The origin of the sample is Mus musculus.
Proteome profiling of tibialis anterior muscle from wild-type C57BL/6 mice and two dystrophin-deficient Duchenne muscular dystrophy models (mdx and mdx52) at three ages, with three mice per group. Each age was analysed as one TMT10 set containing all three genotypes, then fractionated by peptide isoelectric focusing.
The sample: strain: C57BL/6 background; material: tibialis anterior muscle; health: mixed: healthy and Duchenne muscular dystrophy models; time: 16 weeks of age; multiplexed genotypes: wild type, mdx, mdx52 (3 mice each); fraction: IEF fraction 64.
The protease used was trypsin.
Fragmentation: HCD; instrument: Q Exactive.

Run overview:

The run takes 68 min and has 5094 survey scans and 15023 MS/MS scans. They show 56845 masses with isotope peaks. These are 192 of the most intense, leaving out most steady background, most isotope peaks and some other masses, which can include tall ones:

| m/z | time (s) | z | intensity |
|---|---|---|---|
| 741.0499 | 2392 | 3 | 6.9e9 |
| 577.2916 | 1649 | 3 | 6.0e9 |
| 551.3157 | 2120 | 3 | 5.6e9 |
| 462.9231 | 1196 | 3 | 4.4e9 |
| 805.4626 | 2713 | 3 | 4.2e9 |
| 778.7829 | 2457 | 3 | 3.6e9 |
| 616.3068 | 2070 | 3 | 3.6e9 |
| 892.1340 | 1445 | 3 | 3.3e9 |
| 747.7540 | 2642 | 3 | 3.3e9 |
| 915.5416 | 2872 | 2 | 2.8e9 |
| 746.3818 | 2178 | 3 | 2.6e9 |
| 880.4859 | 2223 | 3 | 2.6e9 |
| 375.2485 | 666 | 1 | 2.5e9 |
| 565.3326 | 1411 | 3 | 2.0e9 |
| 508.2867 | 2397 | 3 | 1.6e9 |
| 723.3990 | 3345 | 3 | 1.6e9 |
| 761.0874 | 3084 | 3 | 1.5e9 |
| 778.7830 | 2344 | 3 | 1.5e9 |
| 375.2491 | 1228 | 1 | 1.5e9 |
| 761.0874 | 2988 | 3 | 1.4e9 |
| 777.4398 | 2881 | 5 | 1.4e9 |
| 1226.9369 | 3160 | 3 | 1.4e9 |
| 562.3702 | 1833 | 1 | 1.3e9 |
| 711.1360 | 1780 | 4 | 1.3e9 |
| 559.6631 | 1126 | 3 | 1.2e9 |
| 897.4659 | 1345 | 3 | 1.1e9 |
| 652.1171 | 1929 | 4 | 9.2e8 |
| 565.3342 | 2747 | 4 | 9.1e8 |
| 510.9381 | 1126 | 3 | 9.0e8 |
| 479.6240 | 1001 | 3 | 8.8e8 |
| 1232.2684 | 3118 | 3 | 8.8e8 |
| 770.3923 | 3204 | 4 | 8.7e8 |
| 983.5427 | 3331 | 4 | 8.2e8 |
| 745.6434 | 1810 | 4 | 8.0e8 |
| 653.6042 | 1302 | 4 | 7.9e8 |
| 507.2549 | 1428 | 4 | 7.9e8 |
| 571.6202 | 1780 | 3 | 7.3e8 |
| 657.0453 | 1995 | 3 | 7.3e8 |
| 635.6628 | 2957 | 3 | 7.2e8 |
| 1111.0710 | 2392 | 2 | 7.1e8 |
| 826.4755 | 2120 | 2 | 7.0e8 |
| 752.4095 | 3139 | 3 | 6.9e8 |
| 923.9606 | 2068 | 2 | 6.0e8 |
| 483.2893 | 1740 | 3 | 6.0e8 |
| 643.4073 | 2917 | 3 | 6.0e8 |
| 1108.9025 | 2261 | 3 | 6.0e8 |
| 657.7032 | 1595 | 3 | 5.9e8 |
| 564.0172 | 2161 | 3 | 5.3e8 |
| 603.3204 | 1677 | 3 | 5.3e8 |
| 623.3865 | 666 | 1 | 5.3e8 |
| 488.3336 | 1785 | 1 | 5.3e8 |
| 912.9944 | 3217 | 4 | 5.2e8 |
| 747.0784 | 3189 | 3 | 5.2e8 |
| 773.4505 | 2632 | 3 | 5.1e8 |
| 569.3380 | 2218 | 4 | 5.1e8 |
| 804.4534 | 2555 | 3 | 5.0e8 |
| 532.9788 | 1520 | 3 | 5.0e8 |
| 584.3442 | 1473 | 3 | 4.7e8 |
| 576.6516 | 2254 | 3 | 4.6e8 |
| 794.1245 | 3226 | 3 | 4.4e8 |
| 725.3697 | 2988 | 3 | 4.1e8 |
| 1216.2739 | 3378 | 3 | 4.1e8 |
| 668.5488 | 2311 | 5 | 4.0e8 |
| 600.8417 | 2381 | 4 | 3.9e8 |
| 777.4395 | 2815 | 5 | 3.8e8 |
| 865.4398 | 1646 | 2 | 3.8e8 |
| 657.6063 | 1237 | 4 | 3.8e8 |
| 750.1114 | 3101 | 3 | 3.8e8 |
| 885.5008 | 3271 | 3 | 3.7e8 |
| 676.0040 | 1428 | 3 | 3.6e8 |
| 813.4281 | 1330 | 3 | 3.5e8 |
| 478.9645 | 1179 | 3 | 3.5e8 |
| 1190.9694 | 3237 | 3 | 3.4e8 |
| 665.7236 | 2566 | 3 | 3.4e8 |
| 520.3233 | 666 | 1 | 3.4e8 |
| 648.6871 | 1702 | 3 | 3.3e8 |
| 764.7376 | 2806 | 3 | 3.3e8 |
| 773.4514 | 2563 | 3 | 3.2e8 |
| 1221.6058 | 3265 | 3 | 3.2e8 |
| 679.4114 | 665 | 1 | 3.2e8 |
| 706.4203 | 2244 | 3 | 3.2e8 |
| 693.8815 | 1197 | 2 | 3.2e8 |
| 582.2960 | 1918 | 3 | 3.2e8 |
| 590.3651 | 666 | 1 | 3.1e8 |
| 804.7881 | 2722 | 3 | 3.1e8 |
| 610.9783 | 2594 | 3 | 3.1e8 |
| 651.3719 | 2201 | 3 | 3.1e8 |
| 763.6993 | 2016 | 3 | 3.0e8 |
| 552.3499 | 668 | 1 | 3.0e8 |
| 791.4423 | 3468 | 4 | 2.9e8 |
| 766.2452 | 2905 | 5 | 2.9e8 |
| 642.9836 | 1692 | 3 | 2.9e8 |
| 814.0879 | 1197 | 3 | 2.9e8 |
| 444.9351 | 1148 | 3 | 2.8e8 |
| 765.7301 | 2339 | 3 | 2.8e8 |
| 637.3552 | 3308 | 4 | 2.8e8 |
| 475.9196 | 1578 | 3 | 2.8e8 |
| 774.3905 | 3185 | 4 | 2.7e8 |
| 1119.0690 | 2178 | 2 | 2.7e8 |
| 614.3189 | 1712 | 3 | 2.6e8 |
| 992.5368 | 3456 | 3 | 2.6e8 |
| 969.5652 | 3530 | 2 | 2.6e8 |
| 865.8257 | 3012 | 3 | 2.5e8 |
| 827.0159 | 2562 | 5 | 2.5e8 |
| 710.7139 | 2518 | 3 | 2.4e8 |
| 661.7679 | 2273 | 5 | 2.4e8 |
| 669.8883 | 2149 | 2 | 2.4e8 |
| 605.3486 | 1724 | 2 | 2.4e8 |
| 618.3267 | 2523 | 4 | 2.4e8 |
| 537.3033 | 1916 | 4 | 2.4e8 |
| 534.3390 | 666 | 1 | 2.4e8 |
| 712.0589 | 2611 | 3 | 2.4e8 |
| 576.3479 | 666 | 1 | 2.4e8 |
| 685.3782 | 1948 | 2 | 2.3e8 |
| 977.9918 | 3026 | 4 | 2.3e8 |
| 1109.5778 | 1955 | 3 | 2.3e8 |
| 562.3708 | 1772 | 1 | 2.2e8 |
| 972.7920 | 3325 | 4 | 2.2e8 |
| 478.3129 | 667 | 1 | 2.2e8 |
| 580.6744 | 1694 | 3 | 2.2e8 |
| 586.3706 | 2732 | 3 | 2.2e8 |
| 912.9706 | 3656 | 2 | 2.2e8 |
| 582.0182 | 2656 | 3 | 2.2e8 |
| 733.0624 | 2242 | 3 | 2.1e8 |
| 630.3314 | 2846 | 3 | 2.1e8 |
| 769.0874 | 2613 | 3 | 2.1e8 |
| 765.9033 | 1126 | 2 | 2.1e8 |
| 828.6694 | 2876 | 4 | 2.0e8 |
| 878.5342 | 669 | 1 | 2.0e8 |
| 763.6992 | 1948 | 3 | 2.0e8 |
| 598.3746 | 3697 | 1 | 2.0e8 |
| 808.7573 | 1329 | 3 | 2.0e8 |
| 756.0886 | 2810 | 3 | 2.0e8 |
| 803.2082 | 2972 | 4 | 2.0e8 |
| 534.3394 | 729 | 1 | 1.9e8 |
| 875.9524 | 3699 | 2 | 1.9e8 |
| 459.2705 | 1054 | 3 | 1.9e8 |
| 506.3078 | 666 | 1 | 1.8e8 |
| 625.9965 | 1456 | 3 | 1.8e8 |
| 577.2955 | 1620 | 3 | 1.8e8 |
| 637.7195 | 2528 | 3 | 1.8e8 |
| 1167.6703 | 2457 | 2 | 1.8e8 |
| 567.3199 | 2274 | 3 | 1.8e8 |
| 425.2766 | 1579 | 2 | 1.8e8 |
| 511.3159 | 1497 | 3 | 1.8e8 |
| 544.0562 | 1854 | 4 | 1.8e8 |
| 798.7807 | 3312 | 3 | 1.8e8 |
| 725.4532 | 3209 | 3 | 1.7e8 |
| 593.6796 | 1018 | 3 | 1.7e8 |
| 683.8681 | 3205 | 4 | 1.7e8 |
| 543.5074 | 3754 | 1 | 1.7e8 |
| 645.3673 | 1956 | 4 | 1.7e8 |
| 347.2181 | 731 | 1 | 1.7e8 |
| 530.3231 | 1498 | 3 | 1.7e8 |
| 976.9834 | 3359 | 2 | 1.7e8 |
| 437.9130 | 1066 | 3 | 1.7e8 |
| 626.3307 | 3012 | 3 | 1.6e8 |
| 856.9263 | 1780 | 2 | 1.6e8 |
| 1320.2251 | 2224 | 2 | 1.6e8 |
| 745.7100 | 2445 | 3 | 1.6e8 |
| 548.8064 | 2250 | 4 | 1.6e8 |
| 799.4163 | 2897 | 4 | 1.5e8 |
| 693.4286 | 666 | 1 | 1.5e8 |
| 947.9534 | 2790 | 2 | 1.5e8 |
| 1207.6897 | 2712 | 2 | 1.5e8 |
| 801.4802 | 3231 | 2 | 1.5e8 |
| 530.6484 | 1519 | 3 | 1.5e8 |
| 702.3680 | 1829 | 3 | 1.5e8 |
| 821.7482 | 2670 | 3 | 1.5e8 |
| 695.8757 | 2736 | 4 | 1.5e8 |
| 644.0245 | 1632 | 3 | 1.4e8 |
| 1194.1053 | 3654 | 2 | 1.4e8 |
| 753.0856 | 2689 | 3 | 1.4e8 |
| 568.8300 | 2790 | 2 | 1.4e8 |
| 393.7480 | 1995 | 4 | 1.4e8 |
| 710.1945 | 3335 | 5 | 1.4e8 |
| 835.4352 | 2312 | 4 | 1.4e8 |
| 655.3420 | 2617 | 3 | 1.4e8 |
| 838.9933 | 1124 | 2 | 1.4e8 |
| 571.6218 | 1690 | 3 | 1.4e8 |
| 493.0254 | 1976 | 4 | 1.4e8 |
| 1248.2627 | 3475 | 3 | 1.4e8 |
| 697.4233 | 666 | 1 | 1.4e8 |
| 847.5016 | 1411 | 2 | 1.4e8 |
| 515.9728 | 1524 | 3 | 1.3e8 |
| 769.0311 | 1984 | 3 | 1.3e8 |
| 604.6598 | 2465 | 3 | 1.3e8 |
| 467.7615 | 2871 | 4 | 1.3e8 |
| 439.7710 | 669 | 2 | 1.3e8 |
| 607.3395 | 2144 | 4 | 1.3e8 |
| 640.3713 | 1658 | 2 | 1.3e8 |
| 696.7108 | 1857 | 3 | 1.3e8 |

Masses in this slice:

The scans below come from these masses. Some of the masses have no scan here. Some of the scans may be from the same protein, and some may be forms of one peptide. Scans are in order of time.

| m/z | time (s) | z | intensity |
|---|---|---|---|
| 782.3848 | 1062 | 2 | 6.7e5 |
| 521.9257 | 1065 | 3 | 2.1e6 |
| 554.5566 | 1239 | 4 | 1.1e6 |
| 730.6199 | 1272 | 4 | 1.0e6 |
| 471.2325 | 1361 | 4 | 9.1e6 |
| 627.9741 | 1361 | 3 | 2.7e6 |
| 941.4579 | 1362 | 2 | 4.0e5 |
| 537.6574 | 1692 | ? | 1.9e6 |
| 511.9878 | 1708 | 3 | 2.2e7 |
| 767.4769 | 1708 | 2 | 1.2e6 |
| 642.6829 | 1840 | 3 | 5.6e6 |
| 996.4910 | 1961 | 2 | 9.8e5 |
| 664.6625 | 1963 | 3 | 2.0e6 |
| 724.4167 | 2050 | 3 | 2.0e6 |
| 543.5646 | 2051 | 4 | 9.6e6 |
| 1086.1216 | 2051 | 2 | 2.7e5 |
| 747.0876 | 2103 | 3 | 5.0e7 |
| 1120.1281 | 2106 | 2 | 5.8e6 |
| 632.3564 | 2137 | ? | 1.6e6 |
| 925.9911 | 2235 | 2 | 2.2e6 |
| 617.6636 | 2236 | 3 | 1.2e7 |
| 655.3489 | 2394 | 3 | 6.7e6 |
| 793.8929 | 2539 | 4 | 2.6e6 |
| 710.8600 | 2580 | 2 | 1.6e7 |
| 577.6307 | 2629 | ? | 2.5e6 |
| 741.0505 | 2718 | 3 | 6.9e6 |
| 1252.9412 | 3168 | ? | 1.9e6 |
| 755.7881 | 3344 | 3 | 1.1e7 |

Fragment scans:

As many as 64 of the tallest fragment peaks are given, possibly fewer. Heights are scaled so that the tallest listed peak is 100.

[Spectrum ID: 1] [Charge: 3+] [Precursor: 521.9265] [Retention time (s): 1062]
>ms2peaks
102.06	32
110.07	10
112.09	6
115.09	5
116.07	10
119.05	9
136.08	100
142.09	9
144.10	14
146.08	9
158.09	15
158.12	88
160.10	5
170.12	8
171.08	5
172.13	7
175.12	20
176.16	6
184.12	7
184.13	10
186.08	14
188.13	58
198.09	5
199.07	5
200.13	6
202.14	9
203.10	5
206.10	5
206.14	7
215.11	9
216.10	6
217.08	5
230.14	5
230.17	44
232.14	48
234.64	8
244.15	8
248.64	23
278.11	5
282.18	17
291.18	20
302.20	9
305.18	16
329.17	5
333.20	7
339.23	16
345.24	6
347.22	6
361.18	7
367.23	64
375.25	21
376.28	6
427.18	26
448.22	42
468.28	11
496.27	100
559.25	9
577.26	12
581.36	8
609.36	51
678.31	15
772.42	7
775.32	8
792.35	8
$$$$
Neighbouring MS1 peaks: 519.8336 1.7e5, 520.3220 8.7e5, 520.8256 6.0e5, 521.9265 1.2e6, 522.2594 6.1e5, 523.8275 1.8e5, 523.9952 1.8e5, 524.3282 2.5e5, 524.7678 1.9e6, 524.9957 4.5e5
Fragment matches:
102.06 imm(E)
110.07 imm(H)
112.09 imm(R-NH3)
136.08 imm(Y)
158.09 y1-NH3
175.12 y1
184.12 b1 2+
199.07 int. ES-H2O
215.11 y2-NH3
216.10 y4-NH3 2+
217.08 int. ES
230.17 cleaved tag
232.14 y2
248.64 b2 2+
278.11 int. YN
305.18 b3 2+
339.23 a1
361.18 y3
367.23 b1
448.22 y4
468.28 a2
496.27 b2
559.25 y5-H2O
577.26 y5
581.36 a3
609.36 b3
678.31 y6
772.42 b4
775.32 y7-NH3
792.35 y7
Peptide: (tmt)-HELYNTESEGR - 99%
Source protein: Nicotinamide/nicotinic acid mononucleotide adenylyltransferase 1 (Nmnat1, Q9EPA7)

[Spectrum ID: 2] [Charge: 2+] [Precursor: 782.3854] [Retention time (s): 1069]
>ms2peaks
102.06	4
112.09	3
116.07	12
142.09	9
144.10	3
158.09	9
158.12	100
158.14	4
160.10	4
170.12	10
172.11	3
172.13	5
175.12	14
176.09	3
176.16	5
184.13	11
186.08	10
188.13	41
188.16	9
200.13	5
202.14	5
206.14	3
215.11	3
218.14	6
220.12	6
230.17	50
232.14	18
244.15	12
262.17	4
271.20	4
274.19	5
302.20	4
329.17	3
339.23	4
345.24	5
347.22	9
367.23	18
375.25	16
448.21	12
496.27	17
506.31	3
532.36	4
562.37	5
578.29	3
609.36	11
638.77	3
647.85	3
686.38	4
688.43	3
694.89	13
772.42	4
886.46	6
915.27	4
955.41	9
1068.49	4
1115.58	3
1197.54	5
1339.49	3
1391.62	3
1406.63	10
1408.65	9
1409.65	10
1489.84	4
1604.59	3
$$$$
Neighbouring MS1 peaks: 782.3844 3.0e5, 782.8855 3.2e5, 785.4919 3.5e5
Same neutral mass as scan 1, at another charge and at about the same time. Shared peaks include that scan's b1, b2, b3, b4, y1, y2 and y4.
Fragment matches:
102.06 imm(E)
112.09 imm(R-NH3)
158.09 y1-NH3
175.12 y1
215.11 y2-NH3
230.17 cleaved tag
232.14 y2
339.23 a1
367.23 b1
448.21 y4
496.27 b2
609.36 b3
772.42 b4
886.46 b5
955.41 y8
1068.49 y9
1197.54 y10
Peptide: (tmt)-HELYNTESEGR - 99%
Source protein: Nicotinamide/nicotinic acid mononucleotide adenylyltransferase 1 (Nmnat1, Q9EPA7)

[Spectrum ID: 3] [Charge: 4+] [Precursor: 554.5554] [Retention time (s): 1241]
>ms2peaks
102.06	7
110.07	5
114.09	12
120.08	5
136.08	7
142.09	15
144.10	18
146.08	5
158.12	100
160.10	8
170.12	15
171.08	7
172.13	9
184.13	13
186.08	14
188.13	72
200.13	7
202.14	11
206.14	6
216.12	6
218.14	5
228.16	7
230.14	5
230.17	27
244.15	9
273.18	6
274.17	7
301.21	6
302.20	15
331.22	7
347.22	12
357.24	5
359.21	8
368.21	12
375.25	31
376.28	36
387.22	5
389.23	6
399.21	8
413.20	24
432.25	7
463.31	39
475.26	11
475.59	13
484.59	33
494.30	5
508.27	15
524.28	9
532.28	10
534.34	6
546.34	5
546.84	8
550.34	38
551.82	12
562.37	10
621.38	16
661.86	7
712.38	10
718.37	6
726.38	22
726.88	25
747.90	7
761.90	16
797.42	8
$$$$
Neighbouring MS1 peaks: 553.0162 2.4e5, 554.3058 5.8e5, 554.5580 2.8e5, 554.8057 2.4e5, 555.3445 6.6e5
Fragment matches:
102.06 imm(E)
136.08 imm(Y)
230.17 cleaved tag
331.22 a1
359.21 b1
368.21 b5 3+
376.28 y1
387.22 b6 3+
463.31 y2
484.59 b8 3+
494.30 b4 2+
508.27 b9 3+
550.34 y3
551.82 b5 2+
621.38 y4
661.86 b7 2+
726.38 b8 2+
726.88 b8 2+ 13C
761.90 b9 2+
797.42 b10 2+
Peptide: (tmt)-EK(tmt)RDDGYEAAASSK(tmt) selected as M+1 - 99%
Source protein: U4/U6.U5 tri-snRNP-associated protein 1 (Sart1, Q9Z315)

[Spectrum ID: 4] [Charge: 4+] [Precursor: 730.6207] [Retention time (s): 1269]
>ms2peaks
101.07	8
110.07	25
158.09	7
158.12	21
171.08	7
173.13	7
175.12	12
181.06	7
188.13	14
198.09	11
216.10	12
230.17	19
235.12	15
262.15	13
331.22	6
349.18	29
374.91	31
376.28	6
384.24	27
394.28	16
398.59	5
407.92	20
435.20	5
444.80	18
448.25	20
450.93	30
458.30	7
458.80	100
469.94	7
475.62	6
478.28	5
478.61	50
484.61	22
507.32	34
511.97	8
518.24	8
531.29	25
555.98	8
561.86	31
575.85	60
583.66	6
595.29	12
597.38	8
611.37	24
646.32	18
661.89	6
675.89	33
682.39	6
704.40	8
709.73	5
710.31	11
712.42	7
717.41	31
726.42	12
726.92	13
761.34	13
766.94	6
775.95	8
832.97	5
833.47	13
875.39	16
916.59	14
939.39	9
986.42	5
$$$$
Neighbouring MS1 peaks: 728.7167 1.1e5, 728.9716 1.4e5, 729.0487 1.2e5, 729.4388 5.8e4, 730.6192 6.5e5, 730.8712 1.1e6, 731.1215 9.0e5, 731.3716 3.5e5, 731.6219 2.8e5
Fragment matches:
101.07 imm(Q)
110.07 imm(H)
158.09 y1-NH3
175.12 y1
198.09 int. NT-H2O
216.10 int. NT
230.17 cleaved tag
235.12 int. PH
262.15 y2
331.22 b1
349.18 y3
384.24 b6 3+
394.28 b3 2+
407.92 b7 3+
435.20 int. EPHA
448.25 y4
450.93 b8 3+
458.80 b4 2+
484.61 b9 3+
507.32 b5 2+
531.29 y5-CH4SO
575.85 b6 2+
595.29 y5
611.37 b7 2+
646.32 y6-CH4SO
675.89 b8 2+
710.31 y6
717.41 b9-H2O 2+
726.42 b9 2+
726.92 b9 2+ 13C
761.34 y7-CH4SO
766.94 b10-H2O 2+
775.95 b10 2+
832.97 b11 2+
875.39 y8-CH4SO
916.59 b4
939.39 y8
Peptide: (tmt)-TVK(tmt)EPHAETVNTSQNDDM(ox)VSSR - 99%
Source protein: Protein ELYS (Ahctf1, Q8CJF7)

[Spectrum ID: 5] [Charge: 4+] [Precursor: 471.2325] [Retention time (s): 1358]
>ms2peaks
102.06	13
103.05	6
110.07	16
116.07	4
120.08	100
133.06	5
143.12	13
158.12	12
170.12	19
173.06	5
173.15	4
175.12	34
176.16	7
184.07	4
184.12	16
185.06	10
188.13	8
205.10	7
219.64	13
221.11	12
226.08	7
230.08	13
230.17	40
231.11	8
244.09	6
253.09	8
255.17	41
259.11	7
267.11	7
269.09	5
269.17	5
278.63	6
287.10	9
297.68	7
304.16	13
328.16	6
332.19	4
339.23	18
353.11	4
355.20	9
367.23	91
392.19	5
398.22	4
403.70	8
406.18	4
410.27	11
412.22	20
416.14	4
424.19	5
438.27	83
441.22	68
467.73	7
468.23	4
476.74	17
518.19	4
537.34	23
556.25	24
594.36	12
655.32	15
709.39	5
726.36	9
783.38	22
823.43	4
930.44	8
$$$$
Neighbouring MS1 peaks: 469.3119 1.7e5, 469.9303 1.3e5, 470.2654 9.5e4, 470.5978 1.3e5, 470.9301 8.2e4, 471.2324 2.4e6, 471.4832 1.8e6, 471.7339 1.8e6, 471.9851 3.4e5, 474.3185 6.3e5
Fragment matches:
102.06 imm(E)
110.07 imm(H)
120.08 imm(F)
173.06 int. GN(deam)
175.12 y1
184.12 b1 2+
205.10 int. FG
219.64 b2 2+
221.11 y3 2+
226.08 int. NE-H2O
230.08 int. N(deam)N
230.17 cleaved tag
244.09 int. NE
253.09 int. DH
267.11 int. HE
269.17 b3 2+
278.63 y4 2+
287.10 int. GN(deam)N
297.68 b4 2+
304.16 y2
328.16 y5 2+
339.23 a1
355.20 b5 2+
367.23 b1
392.19 y7 2+
403.70 b6-NH3 2+
410.27 a2
412.22 b6 2+
416.14 int. GN(deam)NE
424.19 y3-NH3
438.27 b2
441.22 y3
467.73 b7-H2O 2+
468.23 b7-NH3 2+
476.74 b7 2+
537.34 b3
556.25 y4
594.36 b4
655.32 y5
709.39 b5
726.36 y6
783.38 y7
823.43 b6
930.44 y8
Peptide: (tmt)-HAVGN(deam)NEFGAVDHER - 95%
Source protein: [Pyruvate dehydrogenase [acetyl-transferring]]-phosphatase 1, mitochondrial (Pdp1, Q3UV70)

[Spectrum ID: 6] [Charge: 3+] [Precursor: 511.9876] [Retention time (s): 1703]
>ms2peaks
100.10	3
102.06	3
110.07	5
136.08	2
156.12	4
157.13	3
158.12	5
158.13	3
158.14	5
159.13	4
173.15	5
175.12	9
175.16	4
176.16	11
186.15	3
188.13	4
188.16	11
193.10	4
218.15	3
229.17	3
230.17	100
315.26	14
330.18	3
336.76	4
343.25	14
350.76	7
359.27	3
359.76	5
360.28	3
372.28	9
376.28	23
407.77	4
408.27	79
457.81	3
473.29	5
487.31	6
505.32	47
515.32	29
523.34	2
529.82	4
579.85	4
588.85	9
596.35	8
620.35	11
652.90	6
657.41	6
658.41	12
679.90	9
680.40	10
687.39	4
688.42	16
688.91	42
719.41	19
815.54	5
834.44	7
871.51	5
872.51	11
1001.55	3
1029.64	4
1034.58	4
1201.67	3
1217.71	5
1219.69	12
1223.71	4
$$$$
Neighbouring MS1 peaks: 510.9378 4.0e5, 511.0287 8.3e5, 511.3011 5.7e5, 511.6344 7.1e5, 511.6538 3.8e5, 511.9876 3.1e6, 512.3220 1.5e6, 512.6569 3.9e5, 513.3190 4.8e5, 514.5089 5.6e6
Fragment matches:
102.06 imm(E)
230.17 cleaved tag
315.26 a1
343.25 b1
350.76 b2 2+
376.28 y1
408.27 b3 2+
457.81 b4 2+
473.29 int. K(tmt)D
487.31 y2-H2O
505.32 y2
515.32 b5 2+
579.85 b6 2+
596.35 y6 2+
620.35 y3
687.39 int. K(tmt)DVD
719.41 y4
815.54 b3
834.44 y5
1029.64 b5
Peptide: (tmt)-IK(tmt)DVDEK(tmt) - 99%
Source protein: Serine protease HTRA1 (Htra1, Q9R118)

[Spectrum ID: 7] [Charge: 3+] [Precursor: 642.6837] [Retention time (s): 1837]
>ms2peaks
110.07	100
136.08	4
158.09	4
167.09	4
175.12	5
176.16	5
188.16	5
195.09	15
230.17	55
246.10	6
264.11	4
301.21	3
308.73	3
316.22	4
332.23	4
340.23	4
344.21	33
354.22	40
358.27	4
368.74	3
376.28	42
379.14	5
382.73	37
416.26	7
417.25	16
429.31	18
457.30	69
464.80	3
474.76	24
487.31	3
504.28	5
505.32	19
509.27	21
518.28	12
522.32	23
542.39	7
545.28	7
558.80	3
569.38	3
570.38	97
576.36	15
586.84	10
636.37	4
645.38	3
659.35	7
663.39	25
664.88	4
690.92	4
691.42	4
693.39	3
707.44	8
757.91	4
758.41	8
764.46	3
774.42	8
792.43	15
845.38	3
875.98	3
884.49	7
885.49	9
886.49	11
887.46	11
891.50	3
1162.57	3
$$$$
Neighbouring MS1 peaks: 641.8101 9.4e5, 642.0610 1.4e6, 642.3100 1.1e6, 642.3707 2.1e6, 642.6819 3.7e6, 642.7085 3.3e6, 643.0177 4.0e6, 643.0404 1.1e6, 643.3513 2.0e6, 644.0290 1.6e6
Fragment matches:
110.07 imm(H)
167.09 int. HG-CO
195.09 int. HG
230.17 cleaved tag
246.10 int. HGS(-h2o)-H2O
264.11 int. HGS(-h2o)
316.22 a1
344.21 b1
354.22 b4 2+
358.27 y1-H2O
376.28 y1
379.14 int. HGS(-h2o)D
382.73 b5 2+
417.25 b6 2+
429.31 a2
457.30 b2
474.76 b7 2+
487.31 y2-H2O
505.32 y2
509.27 b8-H2O 2+
518.28 b8 2+
542.39 a3
558.80 b9-H2O 2+
570.38 b3
576.36 y3
645.38 y4-H2O
663.39 y4
707.44 b4
764.46 b5
774.42 y5-H2O
792.43 y5
891.50 y6
1162.57 y9
Peptide: (tmt)-NIIHGS(-h2o)DSVESAEK(tmt) - 70%; (tmt)-NIIHGSD(-h2o)SVESAEK(tmt) - 20%
The site of the modification is ambiguous.
Source protein: Nucleoside diphosphate kinase B (Nme2, Q01768)

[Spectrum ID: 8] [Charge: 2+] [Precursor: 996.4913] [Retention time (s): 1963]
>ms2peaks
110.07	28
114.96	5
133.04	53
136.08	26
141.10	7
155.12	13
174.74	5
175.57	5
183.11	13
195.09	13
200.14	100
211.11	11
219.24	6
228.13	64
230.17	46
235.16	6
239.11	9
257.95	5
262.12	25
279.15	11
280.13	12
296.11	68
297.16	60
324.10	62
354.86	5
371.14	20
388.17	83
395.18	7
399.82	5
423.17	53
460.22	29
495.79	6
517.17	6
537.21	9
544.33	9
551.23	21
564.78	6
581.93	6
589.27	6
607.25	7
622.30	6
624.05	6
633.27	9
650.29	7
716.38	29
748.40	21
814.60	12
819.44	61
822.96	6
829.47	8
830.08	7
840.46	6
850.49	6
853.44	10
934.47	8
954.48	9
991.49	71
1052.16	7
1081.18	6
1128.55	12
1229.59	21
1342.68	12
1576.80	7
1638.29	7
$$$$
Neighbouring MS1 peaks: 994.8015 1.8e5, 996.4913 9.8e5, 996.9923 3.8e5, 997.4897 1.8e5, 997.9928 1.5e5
Fragment matches:
110.07 imm(H)
133.04 imm(C(cam))
136.08 imm(Y)
195.09 int. HG
200.14 a2
211.11 b2-NH3
228.13 b2
230.17 cleaved tag
239.11 int. TH
296.11 int. C(cam)Y-CO
324.10 int. C(cam)Y
371.14 b3-NH3
388.17 b3
423.17 int. C(cam)YV
544.33 int. DAK(tmt)
551.23 b4
564.78 y8 2+
622.30 a5
633.27 b5-NH3
650.29 b5
748.40 y4
819.44 y5
934.47 y6
991.49 y7
1128.55 y8
1229.59 y9
1342.68 y10
Peptide: NIC(cam)YVITHGDAK(tmt)DQE - 98%
Source protein: Myosin regulatory light chain 11 (Myl11, P97457)

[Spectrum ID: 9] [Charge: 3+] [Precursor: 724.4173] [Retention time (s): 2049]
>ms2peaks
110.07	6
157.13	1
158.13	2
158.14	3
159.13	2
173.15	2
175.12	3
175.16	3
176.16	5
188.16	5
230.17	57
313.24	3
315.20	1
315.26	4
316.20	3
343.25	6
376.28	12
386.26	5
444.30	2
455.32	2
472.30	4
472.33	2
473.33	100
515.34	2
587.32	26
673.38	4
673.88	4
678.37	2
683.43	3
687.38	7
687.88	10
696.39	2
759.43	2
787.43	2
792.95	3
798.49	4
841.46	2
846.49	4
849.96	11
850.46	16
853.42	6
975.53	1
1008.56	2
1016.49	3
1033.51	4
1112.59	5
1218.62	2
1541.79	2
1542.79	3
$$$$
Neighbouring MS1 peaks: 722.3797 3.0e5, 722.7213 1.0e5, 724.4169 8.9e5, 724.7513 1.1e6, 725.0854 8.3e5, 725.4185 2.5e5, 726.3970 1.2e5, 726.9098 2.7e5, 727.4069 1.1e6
Fragment matches:
110.07 imm(H)
230.17 cleaved tag
315.26 a1
343.25 b1
376.28 y1
444.30 a2
455.32 y2-H2O
472.30 b2
473.33 y2
587.32 b3
678.37 b7-H2O 2+
683.43 y4-H2O
687.38 b7 2+
687.88 b7 2+ 13C
787.43 int. HEYK(tmt)
792.95 y9 2+
798.49 y5
849.96 b10 2+
850.46 b10 2+ 13C
853.42 b5
1016.49 b6
Peptide: (tmt)-LEDHEYK(tmt)PLDPK(tmt) - 99%
Source protein: Calcium homeostasis endoplasmic reticulum protein (Cherp, Q8CGZ0)

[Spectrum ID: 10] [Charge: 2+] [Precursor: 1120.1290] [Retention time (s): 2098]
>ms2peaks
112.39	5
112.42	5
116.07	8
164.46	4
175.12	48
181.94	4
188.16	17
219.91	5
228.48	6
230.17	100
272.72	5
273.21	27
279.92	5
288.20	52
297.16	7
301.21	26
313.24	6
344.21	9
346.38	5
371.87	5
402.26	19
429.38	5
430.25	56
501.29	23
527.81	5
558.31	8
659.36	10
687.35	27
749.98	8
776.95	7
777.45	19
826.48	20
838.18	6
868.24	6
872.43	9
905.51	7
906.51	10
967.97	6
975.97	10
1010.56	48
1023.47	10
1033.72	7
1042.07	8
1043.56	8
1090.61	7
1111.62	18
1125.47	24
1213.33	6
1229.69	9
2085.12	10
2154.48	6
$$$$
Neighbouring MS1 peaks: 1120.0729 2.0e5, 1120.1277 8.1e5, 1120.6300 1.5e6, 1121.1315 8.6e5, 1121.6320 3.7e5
Fragment matches:
175.12 y1
230.17 cleaved tag
273.21 a1
288.20 y2
297.16 int. PAQ
301.21 b1
402.26 a2
430.25 b2
501.29 b3
558.31 b4
659.36 a5
687.35 b5
776.95 y12 2+
826.48 y7
872.43 b7
905.51 y15 2+
1010.56 y9
1111.62 precursor-NH3 2+
1229.69 b8
Peptide: (tmt)-AEAGEGQK(tmt)PSPAQLELR - 99%
Source protein: Pyridoxal kinase (Pdxk, Q8K183)

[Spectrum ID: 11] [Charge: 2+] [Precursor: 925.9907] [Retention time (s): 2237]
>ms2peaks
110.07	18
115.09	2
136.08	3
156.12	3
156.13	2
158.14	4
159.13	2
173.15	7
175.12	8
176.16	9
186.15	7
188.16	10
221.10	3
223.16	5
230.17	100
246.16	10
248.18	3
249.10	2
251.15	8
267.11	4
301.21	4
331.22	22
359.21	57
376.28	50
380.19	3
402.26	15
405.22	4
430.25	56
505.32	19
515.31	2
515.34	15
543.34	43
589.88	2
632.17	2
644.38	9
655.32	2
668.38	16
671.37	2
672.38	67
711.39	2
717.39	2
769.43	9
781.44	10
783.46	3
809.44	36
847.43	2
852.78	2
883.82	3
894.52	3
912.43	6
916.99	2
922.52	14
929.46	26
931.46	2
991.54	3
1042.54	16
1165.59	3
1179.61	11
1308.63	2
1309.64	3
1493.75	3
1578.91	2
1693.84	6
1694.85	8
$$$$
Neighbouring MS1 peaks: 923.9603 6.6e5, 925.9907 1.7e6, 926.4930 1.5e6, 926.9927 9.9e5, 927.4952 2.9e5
Fragment matches:
110.07 imm(H)
136.08 imm(Y)
223.16 int. HL-CO
230.17 cleaved tag
249.10 int. EH-H2O
251.15 int. HL
267.11 int. EH
331.22 a1
359.21 b1
376.28 y1
380.19 int. LEH
402.26 a2
405.22 b5 2+
430.25 b2
505.32 y2
515.34 a3
543.34 b3
644.38 a4
668.38 y3
672.38 b4
769.43 y4
781.44 a5
809.44 b5
894.52 a6
912.43 y5-NH3
916.99 precursor-H2O 2+
922.52 b6
929.46 y5
1042.54 y6
1165.59 b8-H2O
1179.61 y7
Peptide: (tmt)-EALEHLC(cam)TYEK(tmt) - 99%
Source protein: N-alpha-acetyltransferase 15, NatA auxiliary subunit (Naa15, Q80UM3)

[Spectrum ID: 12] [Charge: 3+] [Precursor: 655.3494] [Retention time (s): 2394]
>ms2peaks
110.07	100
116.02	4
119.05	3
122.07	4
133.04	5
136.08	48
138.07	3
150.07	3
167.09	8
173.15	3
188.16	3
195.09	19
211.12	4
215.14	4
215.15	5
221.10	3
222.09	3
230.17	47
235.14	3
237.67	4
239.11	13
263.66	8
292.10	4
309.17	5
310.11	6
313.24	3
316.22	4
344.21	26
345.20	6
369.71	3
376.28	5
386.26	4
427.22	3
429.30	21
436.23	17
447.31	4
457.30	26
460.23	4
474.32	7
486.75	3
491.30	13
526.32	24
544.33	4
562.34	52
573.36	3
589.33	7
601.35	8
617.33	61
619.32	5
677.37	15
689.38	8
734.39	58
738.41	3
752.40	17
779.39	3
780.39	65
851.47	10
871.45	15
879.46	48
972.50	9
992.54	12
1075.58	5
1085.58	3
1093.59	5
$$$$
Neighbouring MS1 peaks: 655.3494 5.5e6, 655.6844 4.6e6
Fragment matches:
110.07 imm(H)
133.04 imm(C(cam))
136.08 imm(Y)
167.09 int. HG-CO
195.09 int. HG
211.12 int. TH-CO
215.14 int. IT
221.10 int. TH-H2O
230.17 cleaved tag
239.11 int. TH
310.11 int. HGD
316.22 a1
344.21 b1
427.22 y6-H2O 2+
429.30 a2
436.23 y6 2+
457.30 b2
486.75 y7 2+
491.30 y2
544.33 y3-H2O
562.34 y3
589.33 a3
601.35 int. GDAK(tmt)
617.33 b3
677.37 y4
734.39 y5
752.40 a4
780.39 b4
851.47 a5
871.45 y6
879.46 b5
972.50 y7
992.54 b6
1075.58 b7-H2O
1085.58 y8
1093.59 b7
Peptide: (tmt)-NIC(cam)YVITHGDAK(tmt)D - 99%
Source protein: Myosin regulatory light chain 11 (Myl11, P97457)

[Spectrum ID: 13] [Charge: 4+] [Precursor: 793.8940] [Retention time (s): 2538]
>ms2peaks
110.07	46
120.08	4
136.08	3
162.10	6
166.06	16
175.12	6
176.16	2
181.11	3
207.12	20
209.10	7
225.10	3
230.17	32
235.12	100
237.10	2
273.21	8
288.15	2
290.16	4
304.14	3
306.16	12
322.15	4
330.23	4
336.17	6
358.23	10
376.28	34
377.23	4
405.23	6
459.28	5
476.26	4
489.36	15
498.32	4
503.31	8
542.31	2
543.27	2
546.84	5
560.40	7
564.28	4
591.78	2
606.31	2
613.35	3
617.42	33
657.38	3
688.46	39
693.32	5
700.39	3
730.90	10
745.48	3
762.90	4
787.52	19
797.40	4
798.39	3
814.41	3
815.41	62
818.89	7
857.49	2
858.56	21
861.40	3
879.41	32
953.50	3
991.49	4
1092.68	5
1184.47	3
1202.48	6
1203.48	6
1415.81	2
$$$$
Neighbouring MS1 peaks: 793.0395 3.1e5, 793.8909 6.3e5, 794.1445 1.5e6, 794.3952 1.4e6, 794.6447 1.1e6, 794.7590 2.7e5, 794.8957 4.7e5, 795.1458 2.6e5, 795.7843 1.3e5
Fragment matches:
110.07 imm(H)
120.08 imm(F)
181.11 int. HA-CO
207.12 int. PH-CO
209.10 int. HA
225.10 int. HS
230.17 cleaved tag
235.12 int. PH
304.14 int. PHS-H2O
306.16 int. PHA
322.15 int. PHS
330.23 a1
358.23 b1
376.28 y1
405.23 int. PHAV
459.28 b2
476.26 int. PHAVA
489.36 y2
498.32 y8 2+
542.31 b3-CH4SO
546.84 y9 2+
560.40 y3
564.28 int. PHSLE
591.78 b9-H2O 2+
606.31 b3
613.35 b4-CH4SO
617.42 y4
688.46 y5
693.32 int. PHSLEE
700.39 b5-CH4SO
787.52 y6
815.41 b6-CH4SO
858.56 y7
861.40 b6-H2O
879.41 b6
1092.68 y9
Peptide: (tmt)-QTM(ox)ASDPHSLEEFC(cam)SDPHAVAGALK(tmt) - 99%
Source protein: SH3 domain-binding protein 1 (Sh3bp1, P55194)

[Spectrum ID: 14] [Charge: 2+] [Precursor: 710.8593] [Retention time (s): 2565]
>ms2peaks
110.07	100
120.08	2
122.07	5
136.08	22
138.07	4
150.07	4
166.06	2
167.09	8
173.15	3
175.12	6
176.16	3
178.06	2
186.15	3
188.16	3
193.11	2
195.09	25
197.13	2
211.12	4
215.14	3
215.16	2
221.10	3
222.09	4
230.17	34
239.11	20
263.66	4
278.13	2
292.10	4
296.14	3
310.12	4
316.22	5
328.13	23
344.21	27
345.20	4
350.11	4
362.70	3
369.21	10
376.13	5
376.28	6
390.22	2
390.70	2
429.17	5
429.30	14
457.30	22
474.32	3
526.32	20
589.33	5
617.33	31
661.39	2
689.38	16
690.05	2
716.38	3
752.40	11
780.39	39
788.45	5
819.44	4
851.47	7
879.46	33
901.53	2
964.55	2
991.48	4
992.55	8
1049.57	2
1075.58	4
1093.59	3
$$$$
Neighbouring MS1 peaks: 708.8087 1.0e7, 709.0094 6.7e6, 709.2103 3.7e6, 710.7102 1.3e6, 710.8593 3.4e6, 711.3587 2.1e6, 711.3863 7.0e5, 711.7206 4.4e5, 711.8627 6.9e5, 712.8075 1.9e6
Compared with scan 12, this peptide measures about 543.32 Da lighter. Shared peaks include scan 12's b1, b2, b3, b4, b5, b6 and b7. Moved by the same mass: that scan's y6 to 328.13 (y3 here), y7 to 429.17 (y4 here).
Fragment matches:
110.07 imm(H)
136.08 imm(Y)
167.09 int. HG-CO
195.09 int. HG
197.13 int. IT-H2O
211.12 int. TH-CO
215.14 int. IT
221.10 int. TH-H2O
230.17 cleaved tag
239.11 int. TH
278.13 int. THG-H2O
296.14 int. THG
310.12 y3-H2O
316.22 a1
328.13 y3
344.21 b1
429.17 y4
429.30 a2
457.30 b2
589.33 a3
617.33 b3
752.40 a4
780.39 b4
851.47 a5
879.46 b5
964.55 a6
992.55 b6
1075.58 b7-H2O
1093.59 b7
Peptide: (tmt)-NIC(cam)YVITHGD - 99%
Source protein: Myosin regulatory light chain 11 (Myl11, P97457)

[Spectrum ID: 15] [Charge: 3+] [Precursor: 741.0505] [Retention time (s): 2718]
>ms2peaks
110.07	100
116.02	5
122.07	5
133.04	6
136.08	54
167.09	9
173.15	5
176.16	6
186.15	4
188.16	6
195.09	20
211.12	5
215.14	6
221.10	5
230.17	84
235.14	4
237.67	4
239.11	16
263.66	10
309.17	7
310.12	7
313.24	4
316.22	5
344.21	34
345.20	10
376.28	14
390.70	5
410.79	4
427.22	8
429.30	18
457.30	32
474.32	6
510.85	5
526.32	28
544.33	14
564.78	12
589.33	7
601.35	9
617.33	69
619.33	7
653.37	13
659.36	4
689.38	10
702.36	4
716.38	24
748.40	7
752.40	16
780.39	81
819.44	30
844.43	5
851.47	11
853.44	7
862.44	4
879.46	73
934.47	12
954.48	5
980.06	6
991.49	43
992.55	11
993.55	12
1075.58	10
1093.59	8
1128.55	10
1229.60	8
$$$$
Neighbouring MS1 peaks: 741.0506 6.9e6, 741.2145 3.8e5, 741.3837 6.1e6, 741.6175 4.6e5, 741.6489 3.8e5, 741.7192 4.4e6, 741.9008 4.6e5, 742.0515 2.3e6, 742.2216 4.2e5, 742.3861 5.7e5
Against scan 8, this peptide measures about 229.16 Da heavier. The peaks in common include that scan's y4, y5, y6, y7, y8, y8 2+ and y9. Moved by the same mass: that scan's b2 to 457.30, b3 to 617.33, b4 to 780.39, b5 to 879.46.
Fragment matches:
110.07 imm(H)
133.04 imm(C(cam))
136.08 imm(Y)
167.09 int. HG-CO
195.09 int. HG
211.12 int. TH-CO
215.14 int. IT
221.10 int. TH-H2O
230.17 cleaved tag
239.11 int. TH
310.12 int. HGD
316.22 a1
344.21 b1
429.30 a2
457.30 b2
544.33 int. DAK(tmt)
564.78 y8 2+
589.33 a3
601.35 int. K(tmt)DQ
617.33 b3
659.36 int. DAK(tmt)D
748.40 y4
752.40 a4
780.39 b4
819.44 y5
851.47 a5
879.46 b5
934.47 y6
991.49 y7
992.55 b6
993.55 b6 13C
1075.58 b7-H2O
1093.59 b7
1128.55 y8
1229.60 y9
Peptide: (tmt)-NIC(cam)YVITHGDAK(tmt)DQE - 99%
Source protein: Myosin regulatory light chain 11 (Myl11, P97457)

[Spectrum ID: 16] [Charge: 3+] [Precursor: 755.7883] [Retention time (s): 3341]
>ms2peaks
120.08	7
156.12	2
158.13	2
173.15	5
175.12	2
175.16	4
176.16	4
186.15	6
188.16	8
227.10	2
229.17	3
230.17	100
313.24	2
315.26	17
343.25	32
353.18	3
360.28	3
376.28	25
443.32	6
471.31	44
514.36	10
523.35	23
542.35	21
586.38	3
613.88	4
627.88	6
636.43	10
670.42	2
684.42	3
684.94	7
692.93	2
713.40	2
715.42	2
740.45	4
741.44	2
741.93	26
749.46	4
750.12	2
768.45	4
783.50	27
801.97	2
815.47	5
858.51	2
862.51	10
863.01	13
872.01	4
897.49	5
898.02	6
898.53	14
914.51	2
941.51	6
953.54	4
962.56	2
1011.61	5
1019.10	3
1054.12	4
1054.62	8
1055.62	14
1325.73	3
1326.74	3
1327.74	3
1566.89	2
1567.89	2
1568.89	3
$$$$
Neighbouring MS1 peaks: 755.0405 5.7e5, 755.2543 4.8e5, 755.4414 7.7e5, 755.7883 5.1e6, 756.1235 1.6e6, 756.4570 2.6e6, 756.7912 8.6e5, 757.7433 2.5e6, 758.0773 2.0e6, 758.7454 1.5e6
Fragment matches:
120.08 imm(F)
227.10 int. PE
230.17 cleaved tag
315.26 a1
343.25 b1
376.28 y1
443.32 a2
471.31 b2
514.36 a3
523.35 y2
542.35 b3
586.38 int. K(tmt)LD
627.88 b7 2+
636.43 y3
684.42 b8 2+
684.94 y7 2+
713.40 int. PEEK(tmt)
715.42 int. EK(tmt)LD
740.45 y8-H2O 2+
741.93 b9 2+
749.46 y8 2+
750.12 precursor-NH3 3+
768.45 b5
783.50 y4
815.47 b10 2+
862.51 y10 2+
863.01 b11-H2O 2+
872.01 b11 2+
897.49 b6
898.02 y11 2+
898.53 y5
941.51 int. PEEK(tmt)LD
953.54 y12-NH3 2+
1011.61 y6
Peptide: (tmt)-LQAPEEK(tmt)LDFLFK(tmt) - 99%
Source protein: Beta-taxilin (Txlnb, Q8VBT1)

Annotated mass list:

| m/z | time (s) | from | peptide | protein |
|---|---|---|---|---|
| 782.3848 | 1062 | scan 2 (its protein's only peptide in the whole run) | (tmt)-HELYNTESEGR | Nmnat1 (rests on one peptide) |
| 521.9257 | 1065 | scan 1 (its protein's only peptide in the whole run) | (tmt)-HELYNTESEGR | Nmnat1 (rests on one peptide) |
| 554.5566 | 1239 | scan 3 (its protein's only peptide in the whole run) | (tmt)-EK(tmt)RDDGYEAAASSK(tmt) selected as M+1 | Sart1 (rests on one peptide) |
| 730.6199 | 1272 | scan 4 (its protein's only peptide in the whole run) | (tmt)-TVK(tmt)EPHAETVNTSQNDDM(ox)VSSR | Ahctf1 (rests on one peptide) |
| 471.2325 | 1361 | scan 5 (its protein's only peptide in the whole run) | (tmt)-HAVGN(deam)NEFGAVDHER | Pdp1 (rests on one peptide) |
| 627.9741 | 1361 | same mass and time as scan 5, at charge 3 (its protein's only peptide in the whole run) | (tmt)-HAVGN(deam)NEFGAVDHER | Pdp1 (rests on one peptide) |
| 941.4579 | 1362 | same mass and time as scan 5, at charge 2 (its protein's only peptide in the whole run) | (tmt)-HAVGN(deam)NEFGAVDHER | Pdp1 (rests on one peptide) |
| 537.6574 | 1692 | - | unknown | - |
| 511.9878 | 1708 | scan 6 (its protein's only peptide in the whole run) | (tmt)-IK(tmt)DVDEK(tmt) | Htra1 (rests on one peptide) |
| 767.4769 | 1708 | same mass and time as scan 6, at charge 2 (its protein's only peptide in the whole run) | (tmt)-IK(tmt)DVDEK(tmt) | Htra1 (rests on one peptide) |
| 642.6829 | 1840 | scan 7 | (tmt)-NIIHGS(-h2o)DSVESAEK(tmt) (site uncertain) | Nme2 |
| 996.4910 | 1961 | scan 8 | NIC(cam)YVITHGDAK(tmt)DQE | Myl11 |
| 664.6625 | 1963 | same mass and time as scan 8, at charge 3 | NIC(cam)YVITHGDAK(tmt)DQE | Myl11 |
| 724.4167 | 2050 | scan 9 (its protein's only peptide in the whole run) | (tmt)-LEDHEYK(tmt)PLDPK(tmt) | Cherp (rests on one peptide) |
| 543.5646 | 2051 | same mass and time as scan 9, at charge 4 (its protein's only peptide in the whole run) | (tmt)-LEDHEYK(tmt)PLDPK(tmt) | Cherp (rests on one peptide) |
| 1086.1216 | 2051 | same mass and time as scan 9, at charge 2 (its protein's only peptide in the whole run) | (tmt)-LEDHEYK(tmt)PLDPK(tmt) | Cherp (rests on one peptide) |
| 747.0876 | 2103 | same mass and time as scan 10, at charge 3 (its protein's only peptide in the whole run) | (tmt)-AEAGEGQK(tmt)PSPAQLELR | Pdxk (rests on one peptide) |
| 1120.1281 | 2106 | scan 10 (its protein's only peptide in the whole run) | (tmt)-AEAGEGQK(tmt)PSPAQLELR | Pdxk (rests on one peptide) |
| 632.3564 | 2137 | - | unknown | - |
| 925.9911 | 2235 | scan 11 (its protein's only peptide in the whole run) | (tmt)-EALEHLC(cam)TYEK(tmt) | Naa15 (rests on one peptide) |
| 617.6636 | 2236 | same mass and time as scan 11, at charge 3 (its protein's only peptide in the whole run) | (tmt)-EALEHLC(cam)TYEK(tmt) | Naa15 (rests on one peptide) |
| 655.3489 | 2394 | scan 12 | (tmt)-NIC(cam)YVITHGDAK(tmt)D | Myl11 |
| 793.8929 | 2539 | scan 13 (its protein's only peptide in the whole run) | (tmt)-QTM(ox)ASDPHSLEEFC(cam)SDPHAVAGALK(tmt) | Sh3bp1 (rests on one peptide) |
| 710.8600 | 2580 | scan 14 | (tmt)-NIC(cam)YVITHGD | Myl11 |
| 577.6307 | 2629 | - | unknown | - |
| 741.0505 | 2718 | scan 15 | (tmt)-NIC(cam)YVITHGDAK(tmt)DQE | Myl11 |
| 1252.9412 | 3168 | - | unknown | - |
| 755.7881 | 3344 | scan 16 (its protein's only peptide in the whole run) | (tmt)-LQAPEEK(tmt)LDFLFK(tmt) | Txlnb (rests on one peptide) |

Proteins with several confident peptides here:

- Scans 8, 12, 14 and 15: 3 peptides of Myosin regulatory light chain 11 (Myl11, P97457). These scans cover residues 155-169 of its 169 residues.